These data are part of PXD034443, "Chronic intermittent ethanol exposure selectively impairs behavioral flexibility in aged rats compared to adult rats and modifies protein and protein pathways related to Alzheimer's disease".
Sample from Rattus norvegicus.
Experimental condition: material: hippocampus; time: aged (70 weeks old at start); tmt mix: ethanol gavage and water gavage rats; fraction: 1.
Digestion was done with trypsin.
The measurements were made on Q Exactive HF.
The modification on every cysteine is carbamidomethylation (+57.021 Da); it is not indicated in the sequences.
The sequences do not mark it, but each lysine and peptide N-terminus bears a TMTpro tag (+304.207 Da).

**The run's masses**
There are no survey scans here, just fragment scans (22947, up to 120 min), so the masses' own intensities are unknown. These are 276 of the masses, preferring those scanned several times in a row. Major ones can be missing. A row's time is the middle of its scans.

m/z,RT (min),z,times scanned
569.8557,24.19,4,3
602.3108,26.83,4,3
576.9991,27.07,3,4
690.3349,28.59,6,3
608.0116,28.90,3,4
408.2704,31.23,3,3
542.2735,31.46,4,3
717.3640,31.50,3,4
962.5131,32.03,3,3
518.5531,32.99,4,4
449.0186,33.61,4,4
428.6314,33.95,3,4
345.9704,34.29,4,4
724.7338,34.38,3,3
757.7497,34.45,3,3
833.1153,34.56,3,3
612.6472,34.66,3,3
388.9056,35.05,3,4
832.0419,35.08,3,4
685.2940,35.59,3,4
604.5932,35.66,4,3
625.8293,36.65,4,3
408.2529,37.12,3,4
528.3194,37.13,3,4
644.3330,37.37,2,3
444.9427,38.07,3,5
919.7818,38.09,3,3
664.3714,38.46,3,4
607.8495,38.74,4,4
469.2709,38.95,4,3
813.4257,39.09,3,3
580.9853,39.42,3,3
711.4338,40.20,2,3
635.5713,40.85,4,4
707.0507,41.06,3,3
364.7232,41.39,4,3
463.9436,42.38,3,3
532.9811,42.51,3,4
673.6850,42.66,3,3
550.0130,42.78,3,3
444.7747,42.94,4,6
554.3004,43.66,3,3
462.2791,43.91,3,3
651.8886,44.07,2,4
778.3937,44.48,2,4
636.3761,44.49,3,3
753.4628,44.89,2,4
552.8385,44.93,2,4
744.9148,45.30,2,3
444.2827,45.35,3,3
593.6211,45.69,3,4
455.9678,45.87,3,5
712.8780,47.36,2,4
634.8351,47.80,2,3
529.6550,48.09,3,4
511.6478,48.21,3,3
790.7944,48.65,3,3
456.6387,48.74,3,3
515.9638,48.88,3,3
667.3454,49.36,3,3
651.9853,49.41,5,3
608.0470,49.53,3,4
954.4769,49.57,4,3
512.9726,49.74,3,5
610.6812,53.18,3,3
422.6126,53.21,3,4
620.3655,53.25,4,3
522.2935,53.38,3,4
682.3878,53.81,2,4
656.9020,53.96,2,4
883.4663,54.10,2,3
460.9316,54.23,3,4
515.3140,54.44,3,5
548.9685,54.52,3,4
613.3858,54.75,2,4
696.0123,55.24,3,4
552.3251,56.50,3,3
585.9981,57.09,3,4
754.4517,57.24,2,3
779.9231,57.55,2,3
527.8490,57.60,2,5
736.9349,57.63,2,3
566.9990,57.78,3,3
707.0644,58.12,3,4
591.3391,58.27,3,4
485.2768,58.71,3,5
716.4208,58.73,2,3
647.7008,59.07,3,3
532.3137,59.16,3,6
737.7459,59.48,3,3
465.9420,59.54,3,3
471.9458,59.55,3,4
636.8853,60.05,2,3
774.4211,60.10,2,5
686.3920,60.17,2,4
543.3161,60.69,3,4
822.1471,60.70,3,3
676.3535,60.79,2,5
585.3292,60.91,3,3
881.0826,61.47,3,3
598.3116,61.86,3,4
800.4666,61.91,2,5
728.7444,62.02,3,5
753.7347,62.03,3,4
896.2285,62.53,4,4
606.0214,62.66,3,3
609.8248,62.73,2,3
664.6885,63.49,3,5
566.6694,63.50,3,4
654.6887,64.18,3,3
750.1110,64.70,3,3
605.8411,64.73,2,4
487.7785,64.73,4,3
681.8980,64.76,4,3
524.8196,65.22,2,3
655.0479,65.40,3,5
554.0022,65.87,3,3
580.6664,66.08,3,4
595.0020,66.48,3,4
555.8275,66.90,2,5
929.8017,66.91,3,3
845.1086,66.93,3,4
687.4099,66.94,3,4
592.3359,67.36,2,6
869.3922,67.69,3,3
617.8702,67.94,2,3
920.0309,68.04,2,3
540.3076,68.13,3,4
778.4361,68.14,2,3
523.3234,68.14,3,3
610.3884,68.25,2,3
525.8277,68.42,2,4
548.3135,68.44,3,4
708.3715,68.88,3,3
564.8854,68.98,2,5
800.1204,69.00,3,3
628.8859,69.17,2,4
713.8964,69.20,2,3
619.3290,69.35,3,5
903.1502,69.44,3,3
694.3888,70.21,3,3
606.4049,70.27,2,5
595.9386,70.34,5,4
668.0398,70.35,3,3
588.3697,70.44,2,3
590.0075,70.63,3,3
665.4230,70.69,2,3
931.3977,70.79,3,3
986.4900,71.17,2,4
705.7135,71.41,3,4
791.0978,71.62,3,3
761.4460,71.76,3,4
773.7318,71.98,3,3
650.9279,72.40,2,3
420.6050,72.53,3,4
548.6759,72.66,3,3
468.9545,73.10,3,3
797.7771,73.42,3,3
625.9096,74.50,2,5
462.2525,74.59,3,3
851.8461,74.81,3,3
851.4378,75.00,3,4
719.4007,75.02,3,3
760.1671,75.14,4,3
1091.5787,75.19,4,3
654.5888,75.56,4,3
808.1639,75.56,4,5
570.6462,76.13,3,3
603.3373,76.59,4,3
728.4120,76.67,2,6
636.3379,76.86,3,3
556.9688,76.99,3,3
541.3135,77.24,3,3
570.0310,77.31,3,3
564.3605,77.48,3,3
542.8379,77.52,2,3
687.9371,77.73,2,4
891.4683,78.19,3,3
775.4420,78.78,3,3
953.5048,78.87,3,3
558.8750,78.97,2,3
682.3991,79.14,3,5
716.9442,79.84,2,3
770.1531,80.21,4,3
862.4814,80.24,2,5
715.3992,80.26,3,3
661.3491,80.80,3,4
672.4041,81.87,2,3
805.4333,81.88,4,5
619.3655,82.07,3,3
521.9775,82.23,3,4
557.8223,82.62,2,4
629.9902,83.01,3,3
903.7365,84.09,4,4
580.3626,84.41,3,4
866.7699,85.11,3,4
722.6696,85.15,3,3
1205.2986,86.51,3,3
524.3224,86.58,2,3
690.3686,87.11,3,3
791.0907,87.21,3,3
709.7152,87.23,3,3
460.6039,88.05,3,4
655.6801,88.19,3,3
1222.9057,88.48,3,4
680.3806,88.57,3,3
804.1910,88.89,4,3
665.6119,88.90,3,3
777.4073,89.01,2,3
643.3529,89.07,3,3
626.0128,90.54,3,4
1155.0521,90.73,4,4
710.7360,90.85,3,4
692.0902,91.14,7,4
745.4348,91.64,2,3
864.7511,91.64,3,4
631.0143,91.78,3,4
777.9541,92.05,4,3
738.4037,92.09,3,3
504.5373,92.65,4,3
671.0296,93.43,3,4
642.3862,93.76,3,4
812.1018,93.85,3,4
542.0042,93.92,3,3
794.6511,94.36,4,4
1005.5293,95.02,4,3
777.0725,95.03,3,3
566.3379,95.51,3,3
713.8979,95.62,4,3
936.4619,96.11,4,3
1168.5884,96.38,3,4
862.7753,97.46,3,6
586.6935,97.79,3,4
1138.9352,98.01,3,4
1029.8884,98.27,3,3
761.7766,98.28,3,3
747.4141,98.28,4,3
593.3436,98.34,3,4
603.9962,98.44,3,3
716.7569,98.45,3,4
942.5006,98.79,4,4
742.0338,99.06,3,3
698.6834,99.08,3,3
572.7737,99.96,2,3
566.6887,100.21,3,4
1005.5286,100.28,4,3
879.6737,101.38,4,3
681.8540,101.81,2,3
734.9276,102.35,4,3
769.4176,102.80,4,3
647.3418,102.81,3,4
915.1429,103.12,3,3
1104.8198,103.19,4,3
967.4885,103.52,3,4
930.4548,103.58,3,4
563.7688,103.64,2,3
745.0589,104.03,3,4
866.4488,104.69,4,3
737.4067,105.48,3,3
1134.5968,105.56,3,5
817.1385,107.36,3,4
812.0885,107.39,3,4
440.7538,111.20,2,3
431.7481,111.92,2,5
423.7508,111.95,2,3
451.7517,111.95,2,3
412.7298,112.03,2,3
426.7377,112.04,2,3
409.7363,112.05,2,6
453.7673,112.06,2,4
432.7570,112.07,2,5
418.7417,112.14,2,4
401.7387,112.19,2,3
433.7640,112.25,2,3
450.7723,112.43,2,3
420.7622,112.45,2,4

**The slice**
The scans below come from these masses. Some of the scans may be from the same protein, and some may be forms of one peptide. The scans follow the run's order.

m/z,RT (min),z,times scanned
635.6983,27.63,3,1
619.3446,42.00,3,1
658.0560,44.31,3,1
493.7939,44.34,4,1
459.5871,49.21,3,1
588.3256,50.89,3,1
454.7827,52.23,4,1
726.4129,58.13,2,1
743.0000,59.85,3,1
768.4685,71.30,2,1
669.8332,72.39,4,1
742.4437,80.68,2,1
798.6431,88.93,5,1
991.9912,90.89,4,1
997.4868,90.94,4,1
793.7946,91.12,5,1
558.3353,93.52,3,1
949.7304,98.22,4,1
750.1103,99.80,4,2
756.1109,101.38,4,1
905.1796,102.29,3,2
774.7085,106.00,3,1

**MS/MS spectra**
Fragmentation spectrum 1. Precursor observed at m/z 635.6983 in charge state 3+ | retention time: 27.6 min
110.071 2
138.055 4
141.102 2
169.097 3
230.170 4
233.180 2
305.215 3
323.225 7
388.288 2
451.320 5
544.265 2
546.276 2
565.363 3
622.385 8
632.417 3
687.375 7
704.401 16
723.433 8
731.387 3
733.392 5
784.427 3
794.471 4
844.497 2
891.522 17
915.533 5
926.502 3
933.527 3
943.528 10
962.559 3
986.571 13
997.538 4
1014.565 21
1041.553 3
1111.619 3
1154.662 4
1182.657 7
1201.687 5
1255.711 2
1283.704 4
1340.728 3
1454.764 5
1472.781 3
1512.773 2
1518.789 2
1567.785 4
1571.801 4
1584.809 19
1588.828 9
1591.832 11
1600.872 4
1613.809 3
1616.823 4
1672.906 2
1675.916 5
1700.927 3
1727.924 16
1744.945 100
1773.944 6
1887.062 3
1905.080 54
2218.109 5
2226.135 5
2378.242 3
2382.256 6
What each peak is: intact tag 305.215 | y1 451.320 | y2 565.363 | y3 622.385 | b4-NH3 687.375 | b4 704.401 | y4 723.433 | b5-NH3 784.427 | y5 794.471 | y6 891.522 | a7 915.533 | b7-NH3 926.502 | b7 943.528 | y7 962.559 | a8 986.571 | b8-NH3 997.538 | b8 1014.565 | b9 1111.619 | a10 1154.662 | b10 1182.657 | y10 1201.687 | a11 1255.711 | b11 1283.704 | b12 1340.728 | b13 1454.764 | p 1905.080
Possible sequences:
1. AGRDPAAAPATGNK (prob. 0.99)

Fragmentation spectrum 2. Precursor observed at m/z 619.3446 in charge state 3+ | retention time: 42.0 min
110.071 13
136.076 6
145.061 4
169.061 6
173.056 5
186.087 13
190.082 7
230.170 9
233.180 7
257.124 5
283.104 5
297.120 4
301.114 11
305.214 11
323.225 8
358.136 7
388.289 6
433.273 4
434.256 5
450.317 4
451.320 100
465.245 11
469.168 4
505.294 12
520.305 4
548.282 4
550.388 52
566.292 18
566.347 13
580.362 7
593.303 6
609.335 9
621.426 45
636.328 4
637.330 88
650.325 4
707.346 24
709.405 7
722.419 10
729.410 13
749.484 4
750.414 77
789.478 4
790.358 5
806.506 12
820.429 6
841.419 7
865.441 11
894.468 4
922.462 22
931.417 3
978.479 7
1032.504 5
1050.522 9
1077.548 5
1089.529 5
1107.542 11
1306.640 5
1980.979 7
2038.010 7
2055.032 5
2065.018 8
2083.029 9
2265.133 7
What each peak is: internal-N[Deamidated]G-CO 145.061 | internal-N[Deamidated]G 173.056 | internal-GQ 186.087 | internal-GQA 257.124 | internal-N[Deamidated]GQ 301.114 | intact tag 305.214 | internal-N[Deamidated]GQG 358.136 | y1 451.320 | b1 465.245 | b2-H2O 548.282 | y2 550.388 | b2 566.292 | a3 609.335 | y3 621.426 | b3 637.330 | a4 722.419 | y4 749.484 | b4 750.414 | y5-NH3 789.478 | y5 806.506 | b5 865.441 | a6 894.468 | b6 922.462 | b7-H2O 1032.504 | b7 1050.522 | b8-H2O 1089.529 | b8 1107.542 | b10 1306.640
Possible sequences:
1. CTAIN[Deamidated]GQGQAVK (prob. 0.99)

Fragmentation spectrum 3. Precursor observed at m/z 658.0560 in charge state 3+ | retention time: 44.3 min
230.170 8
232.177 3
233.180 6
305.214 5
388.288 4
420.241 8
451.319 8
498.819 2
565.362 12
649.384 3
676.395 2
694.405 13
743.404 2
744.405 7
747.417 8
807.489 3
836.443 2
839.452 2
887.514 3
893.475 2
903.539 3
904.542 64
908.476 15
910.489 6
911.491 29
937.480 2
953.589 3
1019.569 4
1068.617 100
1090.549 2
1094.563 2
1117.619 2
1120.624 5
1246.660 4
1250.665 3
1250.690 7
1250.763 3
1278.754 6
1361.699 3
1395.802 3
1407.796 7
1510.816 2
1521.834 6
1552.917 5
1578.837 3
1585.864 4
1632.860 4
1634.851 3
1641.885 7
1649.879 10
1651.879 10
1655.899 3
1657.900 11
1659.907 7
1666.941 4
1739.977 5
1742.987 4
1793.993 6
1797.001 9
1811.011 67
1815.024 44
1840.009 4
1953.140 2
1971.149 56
What each peak is: intact tag 305.214 | b1 420.241 | y1 451.319 | y2 565.362 | internal-KTD 649.384 | y3-H2O 676.395 | y3 694.405 | y4 807.489 | y5-NH3 887.514 | y5 904.542 | b3 953.589 | y6 1019.569 | b4 1068.617 | y7 1120.624 | a6 1250.763 | b6 1278.754 | b7 1407.796 | b8 1521.834 | y8 1552.917
Possible sequences:
1. DKTDPLENK (prob. 0.99)

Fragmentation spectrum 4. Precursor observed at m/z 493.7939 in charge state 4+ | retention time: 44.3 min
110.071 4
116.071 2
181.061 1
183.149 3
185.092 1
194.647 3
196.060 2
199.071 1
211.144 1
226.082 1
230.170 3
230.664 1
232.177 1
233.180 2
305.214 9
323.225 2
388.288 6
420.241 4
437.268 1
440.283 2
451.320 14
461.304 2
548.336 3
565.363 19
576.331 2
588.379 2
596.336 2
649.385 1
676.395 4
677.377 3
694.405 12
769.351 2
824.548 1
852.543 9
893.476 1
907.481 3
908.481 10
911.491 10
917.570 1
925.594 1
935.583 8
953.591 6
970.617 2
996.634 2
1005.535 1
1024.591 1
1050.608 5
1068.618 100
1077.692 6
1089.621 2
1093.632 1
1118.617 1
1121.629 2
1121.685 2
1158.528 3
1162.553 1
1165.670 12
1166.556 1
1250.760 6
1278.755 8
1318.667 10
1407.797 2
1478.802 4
The same neutral mass as scan 3, at another charge and at about the same time. The peaks in common include scan 3's b1, b3, b4, b6, b7, y1, y2 and y3.
What each peak is: internal-PL-CO 183.149 | internal-PL 211.144 | intact tag 305.214 | b1 420.241 | y1 451.320 | y2-NH3 548.336 | y2 565.363 | internal-KTD 649.385 | y3-H2O 676.395 | y3-NH3 677.377 | y3 694.405 | a2 824.548 | b2 852.543 | a3 925.594 | b3-H2O 935.583 | b3 953.591 | b4-H2O 1050.608 | b4 1068.618 | b5 1165.670 | a6 1250.760 | b6 1278.755 | b7 1407.797
Possible sequences:
1. DKTDPLENK (prob. 0.99)

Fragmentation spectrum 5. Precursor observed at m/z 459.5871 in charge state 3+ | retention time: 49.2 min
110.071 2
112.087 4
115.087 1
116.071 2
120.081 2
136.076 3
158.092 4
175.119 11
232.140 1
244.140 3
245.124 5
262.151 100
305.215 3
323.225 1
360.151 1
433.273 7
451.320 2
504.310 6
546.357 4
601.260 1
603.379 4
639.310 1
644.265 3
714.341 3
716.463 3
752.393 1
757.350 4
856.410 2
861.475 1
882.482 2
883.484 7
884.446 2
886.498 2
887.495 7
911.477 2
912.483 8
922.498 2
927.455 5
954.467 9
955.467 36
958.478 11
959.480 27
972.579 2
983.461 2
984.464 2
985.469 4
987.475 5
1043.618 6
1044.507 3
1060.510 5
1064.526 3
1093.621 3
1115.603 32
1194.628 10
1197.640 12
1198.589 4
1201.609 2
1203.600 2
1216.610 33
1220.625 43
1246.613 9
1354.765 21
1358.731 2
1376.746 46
What each peak is: R-NH3 immonium 112.087 | Y immonium 136.076 | y1-NH3 158.092 | y1 175.119 | y2-H2O 244.140 | y2-NH3 245.124 | y2 262.151 | intact tag 305.215 | b1 433.273 | b2 504.310 | b3 603.379 | y5-NH3 644.265 | b4 716.463 | y6-NH3 757.350 | y7-NH3 856.410 | y8-NH3 927.455 | b7 1115.603 | p 1376.746
Possible sequences:
1. QAVLYVDSR plus a sodium ion in place of a proton (+21.982 Da), site not determined (prob. 0.90)

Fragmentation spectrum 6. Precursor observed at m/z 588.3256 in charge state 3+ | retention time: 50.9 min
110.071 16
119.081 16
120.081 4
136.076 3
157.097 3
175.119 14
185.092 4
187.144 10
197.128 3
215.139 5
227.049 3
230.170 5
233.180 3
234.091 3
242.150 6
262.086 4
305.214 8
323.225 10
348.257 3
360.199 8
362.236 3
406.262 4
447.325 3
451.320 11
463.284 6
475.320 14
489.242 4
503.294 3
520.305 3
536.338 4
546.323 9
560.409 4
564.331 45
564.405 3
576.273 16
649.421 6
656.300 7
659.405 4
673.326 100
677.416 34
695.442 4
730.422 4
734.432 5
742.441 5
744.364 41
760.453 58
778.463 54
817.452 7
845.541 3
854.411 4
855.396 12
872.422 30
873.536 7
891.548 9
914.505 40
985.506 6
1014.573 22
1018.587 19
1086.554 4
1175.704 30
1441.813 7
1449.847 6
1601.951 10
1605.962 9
What each peak is: internal-PS-CO 157.097 | y1 175.119 | internal-PS 185.092 | internal-TI-CO 187.144 | internal-TI-H2O 197.128 | internal-TI 215.139 | internal-LQ 242.150 | intact tag 305.214 | y3 360.199 | b1 406.262 | b2 463.284 | y4 489.242 | a3 536.338 | b3-H2O 546.323 | b3 564.331 | y5 576.273 | a4 649.421 | y6-NH3 656.300 | b4-H2O 659.405 | y6 673.326 | b4 677.416 | y7 744.364 | b5-H2O 760.453 | b5 778.463 | y8-H2O 854.411 | y8-NH3 855.396 | y8 872.422 | b6-H2O 873.536 | b6 891.548 | y9 985.506 | y10 1086.554
Possible sequences:
1. TGTITLQAPSEANR (prob. 0.99)

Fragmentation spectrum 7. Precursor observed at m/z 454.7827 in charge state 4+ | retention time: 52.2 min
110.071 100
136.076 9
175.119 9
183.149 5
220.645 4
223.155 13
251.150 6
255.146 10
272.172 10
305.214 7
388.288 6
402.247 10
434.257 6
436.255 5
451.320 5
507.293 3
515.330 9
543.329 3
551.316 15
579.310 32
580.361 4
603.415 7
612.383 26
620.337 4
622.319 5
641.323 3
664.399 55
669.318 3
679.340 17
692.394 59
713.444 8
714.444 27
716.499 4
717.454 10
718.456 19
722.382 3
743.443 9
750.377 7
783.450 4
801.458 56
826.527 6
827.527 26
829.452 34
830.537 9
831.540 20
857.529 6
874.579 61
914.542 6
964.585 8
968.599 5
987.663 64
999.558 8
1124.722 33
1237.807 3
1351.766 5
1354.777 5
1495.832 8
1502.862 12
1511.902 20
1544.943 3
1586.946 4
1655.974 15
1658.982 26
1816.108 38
What each peak is: H immonium 110.071 | Y immonium 136.076 | y1 175.119 | internal-LH-CO 223.155 | internal-LH 251.150 | y2-NH3 255.146 | y2 272.172 | intact tag 305.214 | a2 551.316 | b2 579.310 | internal-GLK 603.415 | a3 664.399 | b3 692.394 | internal-IGLK 716.499 | a4 801.458 | b4 829.452 | y5 874.579 | y6 987.663 | b6 999.558 | y7 1124.722 | y8 1237.807 | b8 1544.943 | p 1816.108
Possible sequences:
1. Q[Ammonia-loss]YLHIGLKPR (prob. 0.75)

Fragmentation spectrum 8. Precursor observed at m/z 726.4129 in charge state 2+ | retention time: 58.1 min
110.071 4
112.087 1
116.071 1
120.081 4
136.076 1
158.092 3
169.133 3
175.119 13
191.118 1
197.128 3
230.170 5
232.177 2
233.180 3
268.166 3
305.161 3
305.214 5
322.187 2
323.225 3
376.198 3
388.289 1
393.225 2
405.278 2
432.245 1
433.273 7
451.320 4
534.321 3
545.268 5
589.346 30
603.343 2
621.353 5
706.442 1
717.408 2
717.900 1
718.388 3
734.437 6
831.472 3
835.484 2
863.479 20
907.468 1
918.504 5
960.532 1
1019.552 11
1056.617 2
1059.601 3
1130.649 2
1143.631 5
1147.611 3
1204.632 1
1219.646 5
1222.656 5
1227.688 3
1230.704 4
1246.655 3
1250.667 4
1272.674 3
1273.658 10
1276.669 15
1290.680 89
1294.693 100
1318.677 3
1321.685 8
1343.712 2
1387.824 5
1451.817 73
What each peak is: R-NH3 immonium 112.087 | F immonium 120.081 | y1-NH3 158.092 | y1 175.119 | internal-PVA 268.166 | y2-NH3 305.161 | intact tag 305.214 | y2 322.187 | y3-NH3 376.198 | y3 393.225 | a1 405.278 | b1 433.273 | b2 534.321 | y5 589.346 | b3-H2O 603.343 | b3 621.353 | a4 706.442 | p-H2O++ 717.408 | p-NH3++ 717.900 | y6 718.388 | b4 734.437 | y7 831.472 | a5 835.484 | b5 863.479 | y8 918.504 | b6 960.532 | y9 1019.552 | b7 1059.601 | p 1451.817
Possible sequences:
1. QTSLEPVAFR (prob. 0.99)

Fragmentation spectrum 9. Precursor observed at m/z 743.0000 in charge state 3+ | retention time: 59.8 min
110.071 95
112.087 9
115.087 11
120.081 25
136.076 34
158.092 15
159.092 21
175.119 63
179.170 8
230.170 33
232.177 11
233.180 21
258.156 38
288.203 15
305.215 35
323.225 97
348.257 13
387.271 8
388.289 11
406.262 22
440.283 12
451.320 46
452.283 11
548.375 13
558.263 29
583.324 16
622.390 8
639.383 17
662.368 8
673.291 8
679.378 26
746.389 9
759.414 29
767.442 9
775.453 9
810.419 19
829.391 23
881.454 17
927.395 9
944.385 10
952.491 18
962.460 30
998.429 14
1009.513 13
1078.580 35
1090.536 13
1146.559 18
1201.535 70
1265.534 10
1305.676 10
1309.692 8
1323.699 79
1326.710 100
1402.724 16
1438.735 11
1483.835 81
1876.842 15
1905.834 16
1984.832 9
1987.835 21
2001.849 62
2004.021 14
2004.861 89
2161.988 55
What each peak is: R-NH3 immonium 112.087 | F immonium 120.081 | Y immonium 136.076 | y1-NH3 158.092 | W immonium 159.092 | y1 175.119 | y2-CH4SO 258.156 | intact tag 305.215 | b1 452.283 | y5-CH4SO 558.263 | b2 583.324 | y6-CH4SO 673.291 | b3 746.389 | y7-CH4SO 829.391 | b5 962.460 | y10-CH4SO 1201.535 | y10 1265.534 | b13 1905.834
Possible sequences:
1. FMYTDWADRDNGEM[Oxidation]R (prob. 0.90)

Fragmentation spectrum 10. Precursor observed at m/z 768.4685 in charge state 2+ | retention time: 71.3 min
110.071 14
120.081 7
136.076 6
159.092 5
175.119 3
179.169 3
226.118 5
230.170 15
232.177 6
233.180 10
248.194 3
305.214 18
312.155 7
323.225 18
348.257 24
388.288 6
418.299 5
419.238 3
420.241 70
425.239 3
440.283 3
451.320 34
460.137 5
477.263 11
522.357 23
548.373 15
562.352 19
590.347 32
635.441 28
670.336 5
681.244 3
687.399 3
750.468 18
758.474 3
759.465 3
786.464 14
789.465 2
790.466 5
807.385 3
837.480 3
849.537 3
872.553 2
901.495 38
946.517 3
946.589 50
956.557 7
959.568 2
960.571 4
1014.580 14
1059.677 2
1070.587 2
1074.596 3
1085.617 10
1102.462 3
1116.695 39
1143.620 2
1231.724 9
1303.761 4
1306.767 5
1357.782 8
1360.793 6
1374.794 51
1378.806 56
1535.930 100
What each peak is: intact tag 305.214 | internal-PVD 312.155 | b1 420.241 | internal-LPVD 425.239 | y1 451.320 | b2 477.263 | y2 522.357 | a3 562.352 | b3 590.347 | y3 635.441 | b4 687.399 | y4 750.468 | a5 758.474 | p-H2O++ 759.465 | b5 786.464 | y5 849.537 | b6 901.495 | y6 946.589 | b7 1014.580 | y7 1059.677 | b8 1085.617 | y8 1116.695 | p 1535.930
Possible sequences:
1. N[Deamidated]GLPVDIAK (prob. 0.99)

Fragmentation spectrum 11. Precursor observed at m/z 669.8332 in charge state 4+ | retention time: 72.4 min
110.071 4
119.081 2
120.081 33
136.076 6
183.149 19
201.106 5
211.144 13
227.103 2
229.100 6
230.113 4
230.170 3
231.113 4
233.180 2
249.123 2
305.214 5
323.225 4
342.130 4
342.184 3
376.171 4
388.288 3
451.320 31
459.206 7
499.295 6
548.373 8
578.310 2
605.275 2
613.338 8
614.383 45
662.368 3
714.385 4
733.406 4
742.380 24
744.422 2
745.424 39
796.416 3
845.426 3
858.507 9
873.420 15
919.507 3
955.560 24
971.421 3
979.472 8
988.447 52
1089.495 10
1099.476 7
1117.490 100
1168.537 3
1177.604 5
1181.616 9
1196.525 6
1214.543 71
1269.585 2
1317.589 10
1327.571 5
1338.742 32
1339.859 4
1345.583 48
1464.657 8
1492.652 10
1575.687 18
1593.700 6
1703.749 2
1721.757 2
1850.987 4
What each peak is: H immonium 110.071 | F immonium 120.081 | Y immonium 136.076 | internal-PL-CO 183.149 | internal-PM-CO 201.106 | internal-PL 211.144 | internal-EP 227.103 | internal-PM 229.100 | internal-TQ 230.113 | internal-FT-H2O 231.113 | internal-FT 249.123 | intact tag 305.214 | internal-DEP 342.130 | internal-PLM 342.184 | internal-PMF 376.171 | y1 451.320 | b2 499.295 | internal-PMFTQ 605.275 | b3 613.338 | y2 614.383 | a4 714.385 | b4 742.380 | y3 745.424 | a5 845.426 | y4 858.507 | b5 873.420 | y5 955.560 | b6-NH3 971.421 | b6 988.447 | a7 1089.495 | b7-H2O 1099.476 | b7 1117.490 | b8-H2O 1196.525 | b8 1214.543 | a9 1317.589 | b9-H2O 1327.571 | b9 1345.583 | a10 1464.657 | b10 1492.652 | b11-H2O 1575.687 | b11 1593.700 | b12-H2O 1703.749 | b12 1721.757
Possible sequences:
1. GHNEMDEPMFTQPLMYK (prob. 0.99)

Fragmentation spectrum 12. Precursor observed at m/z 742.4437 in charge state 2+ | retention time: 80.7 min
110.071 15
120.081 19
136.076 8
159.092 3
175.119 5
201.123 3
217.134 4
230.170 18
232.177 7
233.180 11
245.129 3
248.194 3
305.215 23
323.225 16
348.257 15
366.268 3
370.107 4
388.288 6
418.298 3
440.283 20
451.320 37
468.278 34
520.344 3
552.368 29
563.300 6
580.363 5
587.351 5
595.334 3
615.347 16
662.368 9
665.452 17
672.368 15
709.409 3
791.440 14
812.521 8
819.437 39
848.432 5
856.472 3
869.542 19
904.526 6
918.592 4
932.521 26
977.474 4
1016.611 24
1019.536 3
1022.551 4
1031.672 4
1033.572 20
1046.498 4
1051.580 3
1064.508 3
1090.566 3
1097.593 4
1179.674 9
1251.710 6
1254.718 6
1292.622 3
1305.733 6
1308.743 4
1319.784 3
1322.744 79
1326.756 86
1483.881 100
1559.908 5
What each peak is: F immonium 120.081 | Y immonium 136.076 | intact tag 305.215 | a1 440.283 | y1 451.320 | b1 468.278 | y2 552.368 | a2 587.351 | b2 615.347 | y3 665.452 | b3 672.368 | a4 791.440 | y4 812.521 | b4 819.437 | y5 869.542 | a5 904.526 | b5 932.521 | y6 1016.611 | b6 1033.572 | p 1483.881
Possible sequences:
1. YFGFITK (prob. 0.99)

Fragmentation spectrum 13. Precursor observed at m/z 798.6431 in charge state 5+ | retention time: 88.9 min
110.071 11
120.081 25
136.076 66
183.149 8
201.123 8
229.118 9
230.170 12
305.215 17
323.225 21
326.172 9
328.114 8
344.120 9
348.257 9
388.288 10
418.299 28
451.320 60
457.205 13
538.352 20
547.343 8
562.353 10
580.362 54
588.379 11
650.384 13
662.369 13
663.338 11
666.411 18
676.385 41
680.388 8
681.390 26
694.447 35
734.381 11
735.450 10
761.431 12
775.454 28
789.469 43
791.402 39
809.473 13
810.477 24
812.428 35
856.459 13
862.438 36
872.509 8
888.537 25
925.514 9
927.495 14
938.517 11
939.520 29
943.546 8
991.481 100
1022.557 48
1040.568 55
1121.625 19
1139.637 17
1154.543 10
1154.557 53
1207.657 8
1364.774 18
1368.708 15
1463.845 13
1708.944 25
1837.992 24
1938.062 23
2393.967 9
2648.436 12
What each peak is: H immonium 110.071 | F immonium 120.081 | intact tag 305.215 | b1 418.299 | y1 451.320 | b2 547.343 | y2 588.379 | b3 676.385 | y3 735.450 | b4 789.469 | y4 872.509 | y5 943.546 | y17 2648.436
Possible sequences:
1. IEEIPLDQVDIDKENEMLITVAHFHK (prob. 0.90)

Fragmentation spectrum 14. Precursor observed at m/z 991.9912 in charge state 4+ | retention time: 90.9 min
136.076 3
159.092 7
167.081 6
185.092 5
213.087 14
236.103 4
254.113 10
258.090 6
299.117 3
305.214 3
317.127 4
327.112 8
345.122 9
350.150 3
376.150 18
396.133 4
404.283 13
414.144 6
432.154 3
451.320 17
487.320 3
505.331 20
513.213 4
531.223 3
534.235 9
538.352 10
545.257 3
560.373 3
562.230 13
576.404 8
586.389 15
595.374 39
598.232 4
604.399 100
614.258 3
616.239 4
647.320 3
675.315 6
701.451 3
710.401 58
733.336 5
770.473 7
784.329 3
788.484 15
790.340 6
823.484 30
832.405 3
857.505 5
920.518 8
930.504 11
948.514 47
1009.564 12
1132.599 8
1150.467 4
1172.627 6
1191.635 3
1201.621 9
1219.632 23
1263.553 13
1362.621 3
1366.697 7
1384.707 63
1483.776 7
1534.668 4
What each peak is: Y immonium 136.076 | W immonium 159.092 | internal-PS-H2O 167.081 | internal-PS 185.092 | internal-PD 213.087 | internal-CP 258.090 | intact tag 305.214 | internal-PSC-H2O 327.112 | internal-PSC 345.122 | internal-YW 350.150 | internal-PDY 376.150 | b1 404.283 | internal-SCPS 432.154 | y1 451.320 | b2-H2O 487.320 | b2 505.331 | internal-PCSSV 531.223 | y2 538.352 | internal-PDYW 562.230 | a3 576.404 | b3-H2O 586.389 | y3 595.374 | b3 604.399 | internal-PSCPSS 616.239 | internal-PDYWI 675.315 | b4 701.451 | y4 710.401 | b5-H2O 770.473 | b5 788.484 | internal-PDYWID 790.340 | y5 823.484 | a6 920.518 | b6-H2O 930.504 | b6 948.514 | y6 1009.564 | b8 1132.599 | y7 1172.627 | a9 1191.635 | b9 1219.632 | y9-H2O 1366.697 | y9 1384.707 | y10 1483.776
Possible sequences:
1. VTVPSCPSSPCSSVTSSTENLVPDYWIDGSK (prob. 0.99)

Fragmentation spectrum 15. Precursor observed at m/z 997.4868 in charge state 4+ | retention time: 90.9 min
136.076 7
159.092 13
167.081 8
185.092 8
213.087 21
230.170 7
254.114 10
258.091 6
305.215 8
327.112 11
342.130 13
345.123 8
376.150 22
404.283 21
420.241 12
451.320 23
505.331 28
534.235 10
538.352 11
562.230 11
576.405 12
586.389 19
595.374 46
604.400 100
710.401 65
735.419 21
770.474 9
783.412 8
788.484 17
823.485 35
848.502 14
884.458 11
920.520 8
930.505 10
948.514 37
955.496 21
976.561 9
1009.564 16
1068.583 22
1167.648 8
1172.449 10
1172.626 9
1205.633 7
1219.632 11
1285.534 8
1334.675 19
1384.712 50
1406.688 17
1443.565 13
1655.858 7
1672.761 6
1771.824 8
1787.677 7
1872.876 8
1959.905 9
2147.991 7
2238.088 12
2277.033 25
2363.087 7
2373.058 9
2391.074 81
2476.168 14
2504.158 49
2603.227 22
What each peak is: nothing assigned
Possible sequences: no peptide assigned

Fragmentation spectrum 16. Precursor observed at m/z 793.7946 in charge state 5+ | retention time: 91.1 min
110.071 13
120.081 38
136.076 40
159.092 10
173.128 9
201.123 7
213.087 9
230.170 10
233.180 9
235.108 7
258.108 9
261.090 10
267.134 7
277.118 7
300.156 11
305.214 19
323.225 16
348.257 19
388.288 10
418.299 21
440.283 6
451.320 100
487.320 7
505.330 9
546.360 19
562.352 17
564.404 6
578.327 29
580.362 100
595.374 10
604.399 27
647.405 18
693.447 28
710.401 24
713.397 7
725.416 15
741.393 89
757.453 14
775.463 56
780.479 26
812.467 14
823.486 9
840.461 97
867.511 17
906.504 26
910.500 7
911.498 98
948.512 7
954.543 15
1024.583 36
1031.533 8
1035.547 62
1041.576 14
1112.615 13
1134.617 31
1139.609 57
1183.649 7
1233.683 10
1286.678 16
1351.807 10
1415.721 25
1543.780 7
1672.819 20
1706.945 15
Same neutral mass as scan 14, at another charge and at about the same time. Shared peaks include scan 14's b2, b3, b6, y1, y3, y4 and y5.
What each peak is: Y immonium 136.076 | W immonium 159.092 | intact tag 305.214 | y1 451.320 | b2-H2O 487.320 | b2 505.330 | y3 595.374 | b3 604.399 | y4 710.401 | y5 823.486 | b6 948.512
Possible sequences:
1. VTVPSCPSSPCSSVTSSTENLVPDYWIDGSK (prob. 0.60)

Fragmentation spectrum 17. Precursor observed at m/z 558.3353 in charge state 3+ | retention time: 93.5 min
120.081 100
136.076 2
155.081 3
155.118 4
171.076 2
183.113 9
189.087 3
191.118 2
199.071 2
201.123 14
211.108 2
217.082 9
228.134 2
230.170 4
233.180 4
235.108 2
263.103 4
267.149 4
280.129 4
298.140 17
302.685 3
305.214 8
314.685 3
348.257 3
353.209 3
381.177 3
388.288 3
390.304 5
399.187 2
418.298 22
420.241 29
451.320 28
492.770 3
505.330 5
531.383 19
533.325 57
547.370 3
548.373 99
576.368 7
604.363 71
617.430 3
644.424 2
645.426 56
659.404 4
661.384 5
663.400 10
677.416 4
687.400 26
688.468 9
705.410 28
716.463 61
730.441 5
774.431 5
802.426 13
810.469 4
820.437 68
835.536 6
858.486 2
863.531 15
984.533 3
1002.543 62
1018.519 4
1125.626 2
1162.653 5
What each peak is: F immonium 120.081 | internal-LN 228.134 | internal-FD-CO 235.108 | internal-FD 263.103 | intact tag 305.214 | a1 390.304 | b1 418.298 | y1 451.320 | b2 531.383 | y2 548.373 | a3 617.430 | b3 645.426 | y3 663.400 | a4 688.468 | b4 716.463 | y4 810.469 | a5 835.536 | b5 863.531 | b7 1125.626
Possible sequences:
1. LLNAFFDPK (prob. 0.99)

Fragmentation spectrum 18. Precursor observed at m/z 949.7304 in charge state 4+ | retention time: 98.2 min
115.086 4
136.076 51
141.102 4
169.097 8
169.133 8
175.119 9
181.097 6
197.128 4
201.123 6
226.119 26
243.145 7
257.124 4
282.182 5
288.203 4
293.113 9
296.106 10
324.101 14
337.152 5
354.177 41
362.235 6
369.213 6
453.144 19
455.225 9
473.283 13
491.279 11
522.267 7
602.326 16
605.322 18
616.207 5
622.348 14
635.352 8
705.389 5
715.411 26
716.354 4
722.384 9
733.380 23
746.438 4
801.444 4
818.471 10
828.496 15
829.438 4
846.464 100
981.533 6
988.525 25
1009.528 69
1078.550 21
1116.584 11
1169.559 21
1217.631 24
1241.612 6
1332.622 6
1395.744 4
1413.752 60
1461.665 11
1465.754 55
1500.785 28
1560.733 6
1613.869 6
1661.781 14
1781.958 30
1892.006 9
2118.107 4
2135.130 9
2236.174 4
What each peak is: Y immonium 136.076 | internal-PA-CO 141.102 | internal-PA 169.097 | internal-PV-CO 169.133 | y1 175.119 | internal-PV 197.128 | internal-VT 201.123 | internal-PQ 226.119 | internal-QQ 257.124 | internal-PAL 282.182 | y2 288.203 | internal-YE 293.113 | internal-YC-CO 296.106 | internal-YC 324.101 | internal-PQQ 354.177 | b1 362.235 | internal-PALS 369.213 | internal-CYE 453.144 | internal-TPQQ 455.225 | y4 473.283 | b2 491.279 | internal-PQQPA 522.267 | y5 602.326 | b3 605.322 | internal-YCYE 616.207 | internal-PQQPAL 635.352 | a4 705.389 | y6 715.411 | b4-NH3 716.354 | b4 733.380 | a5 818.471 | y7 828.496 | b5-NH3 829.438 | b5 846.464 | a6 981.533 | y8 988.525 | b6 1009.528 | y9 1116.584 | b7 1169.559 | y10 1217.631 | b8 1332.622 | y12-H2O 1395.744 | y12 1413.752 | b9 1461.665 | y13 1500.785 | b10 1560.733 | y14 1613.869 | b11 1661.781 | y16 1781.958 | y17-H2O 1892.006 | y19-NH3 2118.107 | y19 2135.130 | y20 2236.174
Possible sequences:
1. GENQLYCYEVTPQQPALSPVTQCILENALR (prob. 0.99)

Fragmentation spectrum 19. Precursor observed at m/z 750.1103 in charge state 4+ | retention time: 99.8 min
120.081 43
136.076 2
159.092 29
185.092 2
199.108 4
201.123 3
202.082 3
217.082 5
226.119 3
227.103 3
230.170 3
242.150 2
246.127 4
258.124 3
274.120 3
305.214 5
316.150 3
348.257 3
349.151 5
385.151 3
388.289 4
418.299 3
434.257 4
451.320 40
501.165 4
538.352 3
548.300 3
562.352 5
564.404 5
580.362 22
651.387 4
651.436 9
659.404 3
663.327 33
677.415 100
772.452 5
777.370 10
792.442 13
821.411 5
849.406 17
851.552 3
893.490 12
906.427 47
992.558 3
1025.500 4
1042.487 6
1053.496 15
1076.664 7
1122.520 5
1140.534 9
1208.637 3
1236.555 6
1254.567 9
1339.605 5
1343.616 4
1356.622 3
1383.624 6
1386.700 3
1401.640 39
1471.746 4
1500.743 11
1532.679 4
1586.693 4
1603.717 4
What each peak is: F immonium 120.081 | W immonium 159.092 | internal-PE-CO 199.108 | internal-VT 201.123 | internal-SN 202.082 | internal-SE 217.082 | internal-PE 227.103 | internal-AW 258.124 | internal-WS 274.120 | intact tag 305.214 | internal-SEV 316.150 | internal-FSN 349.151 | b1 434.257 | y1 451.320 | b2 548.300 | y2-H2O 562.352 | y2 580.362 | y3-H2O 659.404 | b3 663.327 | y3 677.415 | y4 792.442 | a4 821.411 | b4 849.406 | y5 893.490 | b5 906.427 | y6 992.558 | a6 1025.500 | b6 1053.496 | b7-H2O 1122.520 | b7 1140.534 | y8 1208.637 | b8-H2O 1236.555 | b8 1254.567 | b9-H2O 1383.624 | b9 1401.640 | b10 1532.679 | b11-NH3 1586.693 | b11 1603.717
Possible sequences:
1. ENDWGFSNFMAWSEVTDPEK (prob. 0.99)

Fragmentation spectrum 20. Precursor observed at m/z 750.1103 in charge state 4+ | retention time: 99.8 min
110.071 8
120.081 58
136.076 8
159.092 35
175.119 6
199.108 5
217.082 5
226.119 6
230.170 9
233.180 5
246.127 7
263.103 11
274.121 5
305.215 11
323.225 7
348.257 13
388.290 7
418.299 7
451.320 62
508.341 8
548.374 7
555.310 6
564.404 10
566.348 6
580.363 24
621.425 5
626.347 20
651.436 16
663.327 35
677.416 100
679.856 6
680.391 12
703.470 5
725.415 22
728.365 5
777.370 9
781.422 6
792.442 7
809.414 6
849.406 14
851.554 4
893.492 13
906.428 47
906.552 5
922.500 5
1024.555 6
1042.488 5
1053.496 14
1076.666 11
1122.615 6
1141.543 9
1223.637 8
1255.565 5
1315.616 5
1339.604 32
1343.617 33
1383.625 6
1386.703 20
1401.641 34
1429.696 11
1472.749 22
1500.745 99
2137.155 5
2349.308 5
The same precursor as scan 19 and at about the same time. The peaks in common include that scan's b5, b6, b9, y1, y2, y3, y4 and y5.
What each peak is: F immonium 120.081 | W immonium 159.092 | internal-SE 217.082 | internal-WS 274.121 | intact tag 305.215 | y1 451.320 | y2 580.363 | b3 663.327 | y3 677.416 | y4 792.442 | b4 849.406 | y5 893.492 | b5 906.428 | b6 1053.496 | b9-H2O 1383.625 | b9 1401.641
Possible sequences:
1. ENDWGFSNFMAWSEVTDPEK (prob. 0.99)

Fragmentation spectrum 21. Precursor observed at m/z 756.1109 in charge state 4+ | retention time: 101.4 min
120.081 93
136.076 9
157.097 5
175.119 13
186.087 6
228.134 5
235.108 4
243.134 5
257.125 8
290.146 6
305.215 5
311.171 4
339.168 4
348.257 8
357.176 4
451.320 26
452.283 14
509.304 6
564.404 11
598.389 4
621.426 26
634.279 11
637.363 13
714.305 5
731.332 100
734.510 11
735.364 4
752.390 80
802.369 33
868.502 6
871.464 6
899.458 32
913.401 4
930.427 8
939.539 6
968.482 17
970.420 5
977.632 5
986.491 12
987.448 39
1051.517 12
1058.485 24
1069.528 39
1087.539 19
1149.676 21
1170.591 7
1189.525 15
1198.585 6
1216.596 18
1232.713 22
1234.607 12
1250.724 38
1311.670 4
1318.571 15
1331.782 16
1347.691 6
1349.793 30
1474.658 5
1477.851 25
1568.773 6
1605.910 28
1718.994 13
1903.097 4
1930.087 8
What each peak is: F immonium 120.081 | internal-GV 157.097 | y1 175.119 | internal-GQ 186.087 | internal-AGV 228.134 | internal-FS 235.108 | internal-LE 243.134 | internal-AGQ 257.125 | y2 290.146 | intact tag 305.215 | internal-EAGV 357.176 | b1 452.283 | b2 509.304 | y5 634.279 | b3 637.363 | y6-NH3 714.305 | y6 731.332 | b4-NH3 735.364 | b4 752.390 | y7 802.369 | a5 871.464 | b5 899.458 | y8-NH3 913.401 | y8 930.427 | b6-H2O 968.482 | y9-NH3 970.420 | b6 986.491 | y9 987.448 | y10 1058.485 | b7-H2O 1069.528 | b7 1087.539 | y11 1189.525 | b8-H2O 1216.596 | b8 1234.607 | y12 1318.571 | b9 1347.691 | y14 1474.658
Possible sequences:
1. FGQDFSTFLEAGVEMAGQAPSQEDR (prob. 0.99)

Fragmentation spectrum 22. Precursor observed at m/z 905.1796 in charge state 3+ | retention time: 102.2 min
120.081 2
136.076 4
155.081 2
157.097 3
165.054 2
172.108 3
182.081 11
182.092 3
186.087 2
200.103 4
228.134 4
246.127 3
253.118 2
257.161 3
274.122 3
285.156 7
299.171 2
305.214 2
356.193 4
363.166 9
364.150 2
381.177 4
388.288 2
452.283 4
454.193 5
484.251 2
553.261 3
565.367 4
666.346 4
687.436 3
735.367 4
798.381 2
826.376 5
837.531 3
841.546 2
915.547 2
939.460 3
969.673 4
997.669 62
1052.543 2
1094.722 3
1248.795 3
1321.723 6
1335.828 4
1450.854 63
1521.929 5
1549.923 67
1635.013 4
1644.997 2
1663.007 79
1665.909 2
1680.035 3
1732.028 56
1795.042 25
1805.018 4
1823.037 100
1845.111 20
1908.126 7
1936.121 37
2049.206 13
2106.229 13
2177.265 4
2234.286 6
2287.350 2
What each peak is: F immonium 120.081 | Y immonium 136.076 | internal-PG 155.081 | internal-GV 157.097 | internal-QA-CO 172.108 | y1 182.081 | internal-GAG 186.087 | internal-QA 200.103 | internal-VQ 228.134 | internal-LC-CO 246.127 | y2 253.118 | internal-LC 274.122 | internal-GVQ 285.156 | internal-VQA 299.171 | intact tag 305.214 | internal-AGVQ 356.193 | y3-H2O 363.166 | y3-NH3 364.150 | y3 381.177 | b1 452.283 | internal-PPGSD 454.193 | internal-PPGSDV 553.261 | b2 565.367 | a3 969.673 | b3 997.669 | b4 1094.722 | b6 1248.795 | b7 1335.828 | b8 1450.854 | a9 1521.929 | b9 1549.923 | a10 1635.013 | b10-H2O 1644.997 | b10 1663.007 | a11 1795.042 | b11-H2O 1805.018 | b11 1823.037 | a12 1908.126 | b12 1936.121 | b13 2049.206 | b14 2106.229 | b15 2177.265 | b16 2234.286
Possible sequences:
1. FLKPPGSDVLCILGAGVQAY (prob. 0.99)

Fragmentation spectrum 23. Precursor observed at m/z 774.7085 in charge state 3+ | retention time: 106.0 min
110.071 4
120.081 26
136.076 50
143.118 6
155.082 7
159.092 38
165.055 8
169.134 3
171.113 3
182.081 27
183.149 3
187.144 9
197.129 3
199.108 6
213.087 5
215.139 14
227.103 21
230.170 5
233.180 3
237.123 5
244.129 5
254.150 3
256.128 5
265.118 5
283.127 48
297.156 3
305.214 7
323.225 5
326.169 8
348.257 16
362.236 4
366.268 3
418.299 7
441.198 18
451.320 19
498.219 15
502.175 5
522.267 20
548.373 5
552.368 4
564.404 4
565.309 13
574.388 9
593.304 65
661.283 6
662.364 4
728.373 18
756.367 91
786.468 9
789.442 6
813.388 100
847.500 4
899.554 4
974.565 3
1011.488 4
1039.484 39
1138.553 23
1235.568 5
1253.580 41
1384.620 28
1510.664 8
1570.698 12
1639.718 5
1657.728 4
What each peak is: Y immonium 136.076 | internal-GI-CO 143.118 | internal-GP 155.082 | W immonium 159.092 | internal-GI 171.113 | y1 182.081 | internal-IT-CO 187.144 | internal-IT-H2O 197.129 | internal-PE-CO 199.108 | internal-IT 215.139 | internal-PE 227.103 | internal-SVG 244.129 | y2-H2O 265.118 | y2 283.127 | intact tag 305.214 | internal-PEV 326.169 | b1 362.236 | internal-PEVD 441.198 | b2 522.267 | a3 565.309 | b3 593.304 | a4 728.373 | b4 756.367 | b5 813.388 | a7 1011.488 | b7 1039.484 | b8 1138.553 | b9-H2O 1235.568 | b9 1253.580 | b10 1384.620 | b11 1570.698 | b12-H2O 1639.718 | b12 1657.728
Possible sequences:
1. GCAYGPEVDMWSVGIITY (prob. 0.99)

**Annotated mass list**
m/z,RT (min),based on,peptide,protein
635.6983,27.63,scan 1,AGRDPAAAPATGNK,Ogdh
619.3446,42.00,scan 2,CTAIN[Deamidated]GQGQAVK,Icam5
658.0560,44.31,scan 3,DKTDPLENK,Camk4
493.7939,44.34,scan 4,DKTDPLENK,Camk4
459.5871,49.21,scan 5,"QAVLYVDSR and a sodium ion in place of a proton (+21.982 Da), position not fixed by the fragments",Crym
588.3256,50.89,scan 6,TGTITLQAPSEANR,Ophn1
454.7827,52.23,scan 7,Q[Ammonia-loss]YLHIGLKPR (uncertain),"Nlgn2, if the peptide is right"
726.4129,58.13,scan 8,QTSLEPVAFR,Coro7
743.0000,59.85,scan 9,FMYTDWADRDNGEM[Oxidation]R,Nlgn2
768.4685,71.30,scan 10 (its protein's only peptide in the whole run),N[Deamidated]GLPVDIAK,Cc2d1a (rests on one peptide)
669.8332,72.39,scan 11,GHNEMDEPMFTQPLMYK,Ogdh (or a close relative)
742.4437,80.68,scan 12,YFGFITK,Mapk8ip1 (or a close relative)
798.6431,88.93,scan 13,IEEIPLDQVDIDKENEMLITVAHFHK,Usp7
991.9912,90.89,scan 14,VTVPSCPSSPCSSVTSSTENLVPDYWIDGSK,Camk4
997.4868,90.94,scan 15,unknown,-
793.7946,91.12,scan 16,VTVPSCPSSPCSSVTSSTENLVPDYWIDGSK (uncertain),"Camk4, if the peptide is right"
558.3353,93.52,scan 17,LLNAFFDPK,Ophn1
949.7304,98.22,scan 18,GENQLYCYEVTPQQPALSPVTQCILENALR,Coro7
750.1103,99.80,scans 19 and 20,ENDWGFSNFMAWSEVTDPEK,Usp7
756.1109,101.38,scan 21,FGQDFSTFLEAGVEMAGQAPSQEDR,Tln1
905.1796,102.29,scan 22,FLKPPGSDVLCILGAGVQAY,Crym
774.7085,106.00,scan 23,GCAYGPEVDMWSVGIITY,Camk4

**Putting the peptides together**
- Scans 1 and 11: 2 peptides of 2-oxoglutarate dehydrogenase complex component E1 (Ogdh, Q5XI78). These scans cover residues 512-528 and 986-999 of its 1023 residues. 1 of the peptides could also come from a close relative.
- Scans 3, 4, 14 and 23: 3 peptides of Calcium/calmodulin-dependent protein kinase type IV (Camk4, P13234). These scans cover residues 4-34, 211-228 and 363-371 of its 474 residues. Scan 16 may belong here too.
- Scans 5 and 22: 2 peptides of Ketimine reductase mu-crystallin (Crym, Q9QYU4). These scans cover residues 129-148 and 242-250 of its 313 residues.
- Scans 6 and 17: 2 peptides of Oligophrenin-1 (Ophn1, P0CAX5). These scans cover residues 343-356 and 420-428 of its 802 residues.
- Scans 8 and 18: 2 peptides of Coronin-7 (Coro7, O35828). These scans cover residues 281-310 and 802-811 of its 922 residues.
- Scans 13, 19 and 20: 2 peptides of Ubiquitin carboxyl-terminal hydrolase 7 (Usp7, A0A8I5ZZJ8). These scans cover residues 201-220 and 1011-1036 of its 1141 residues.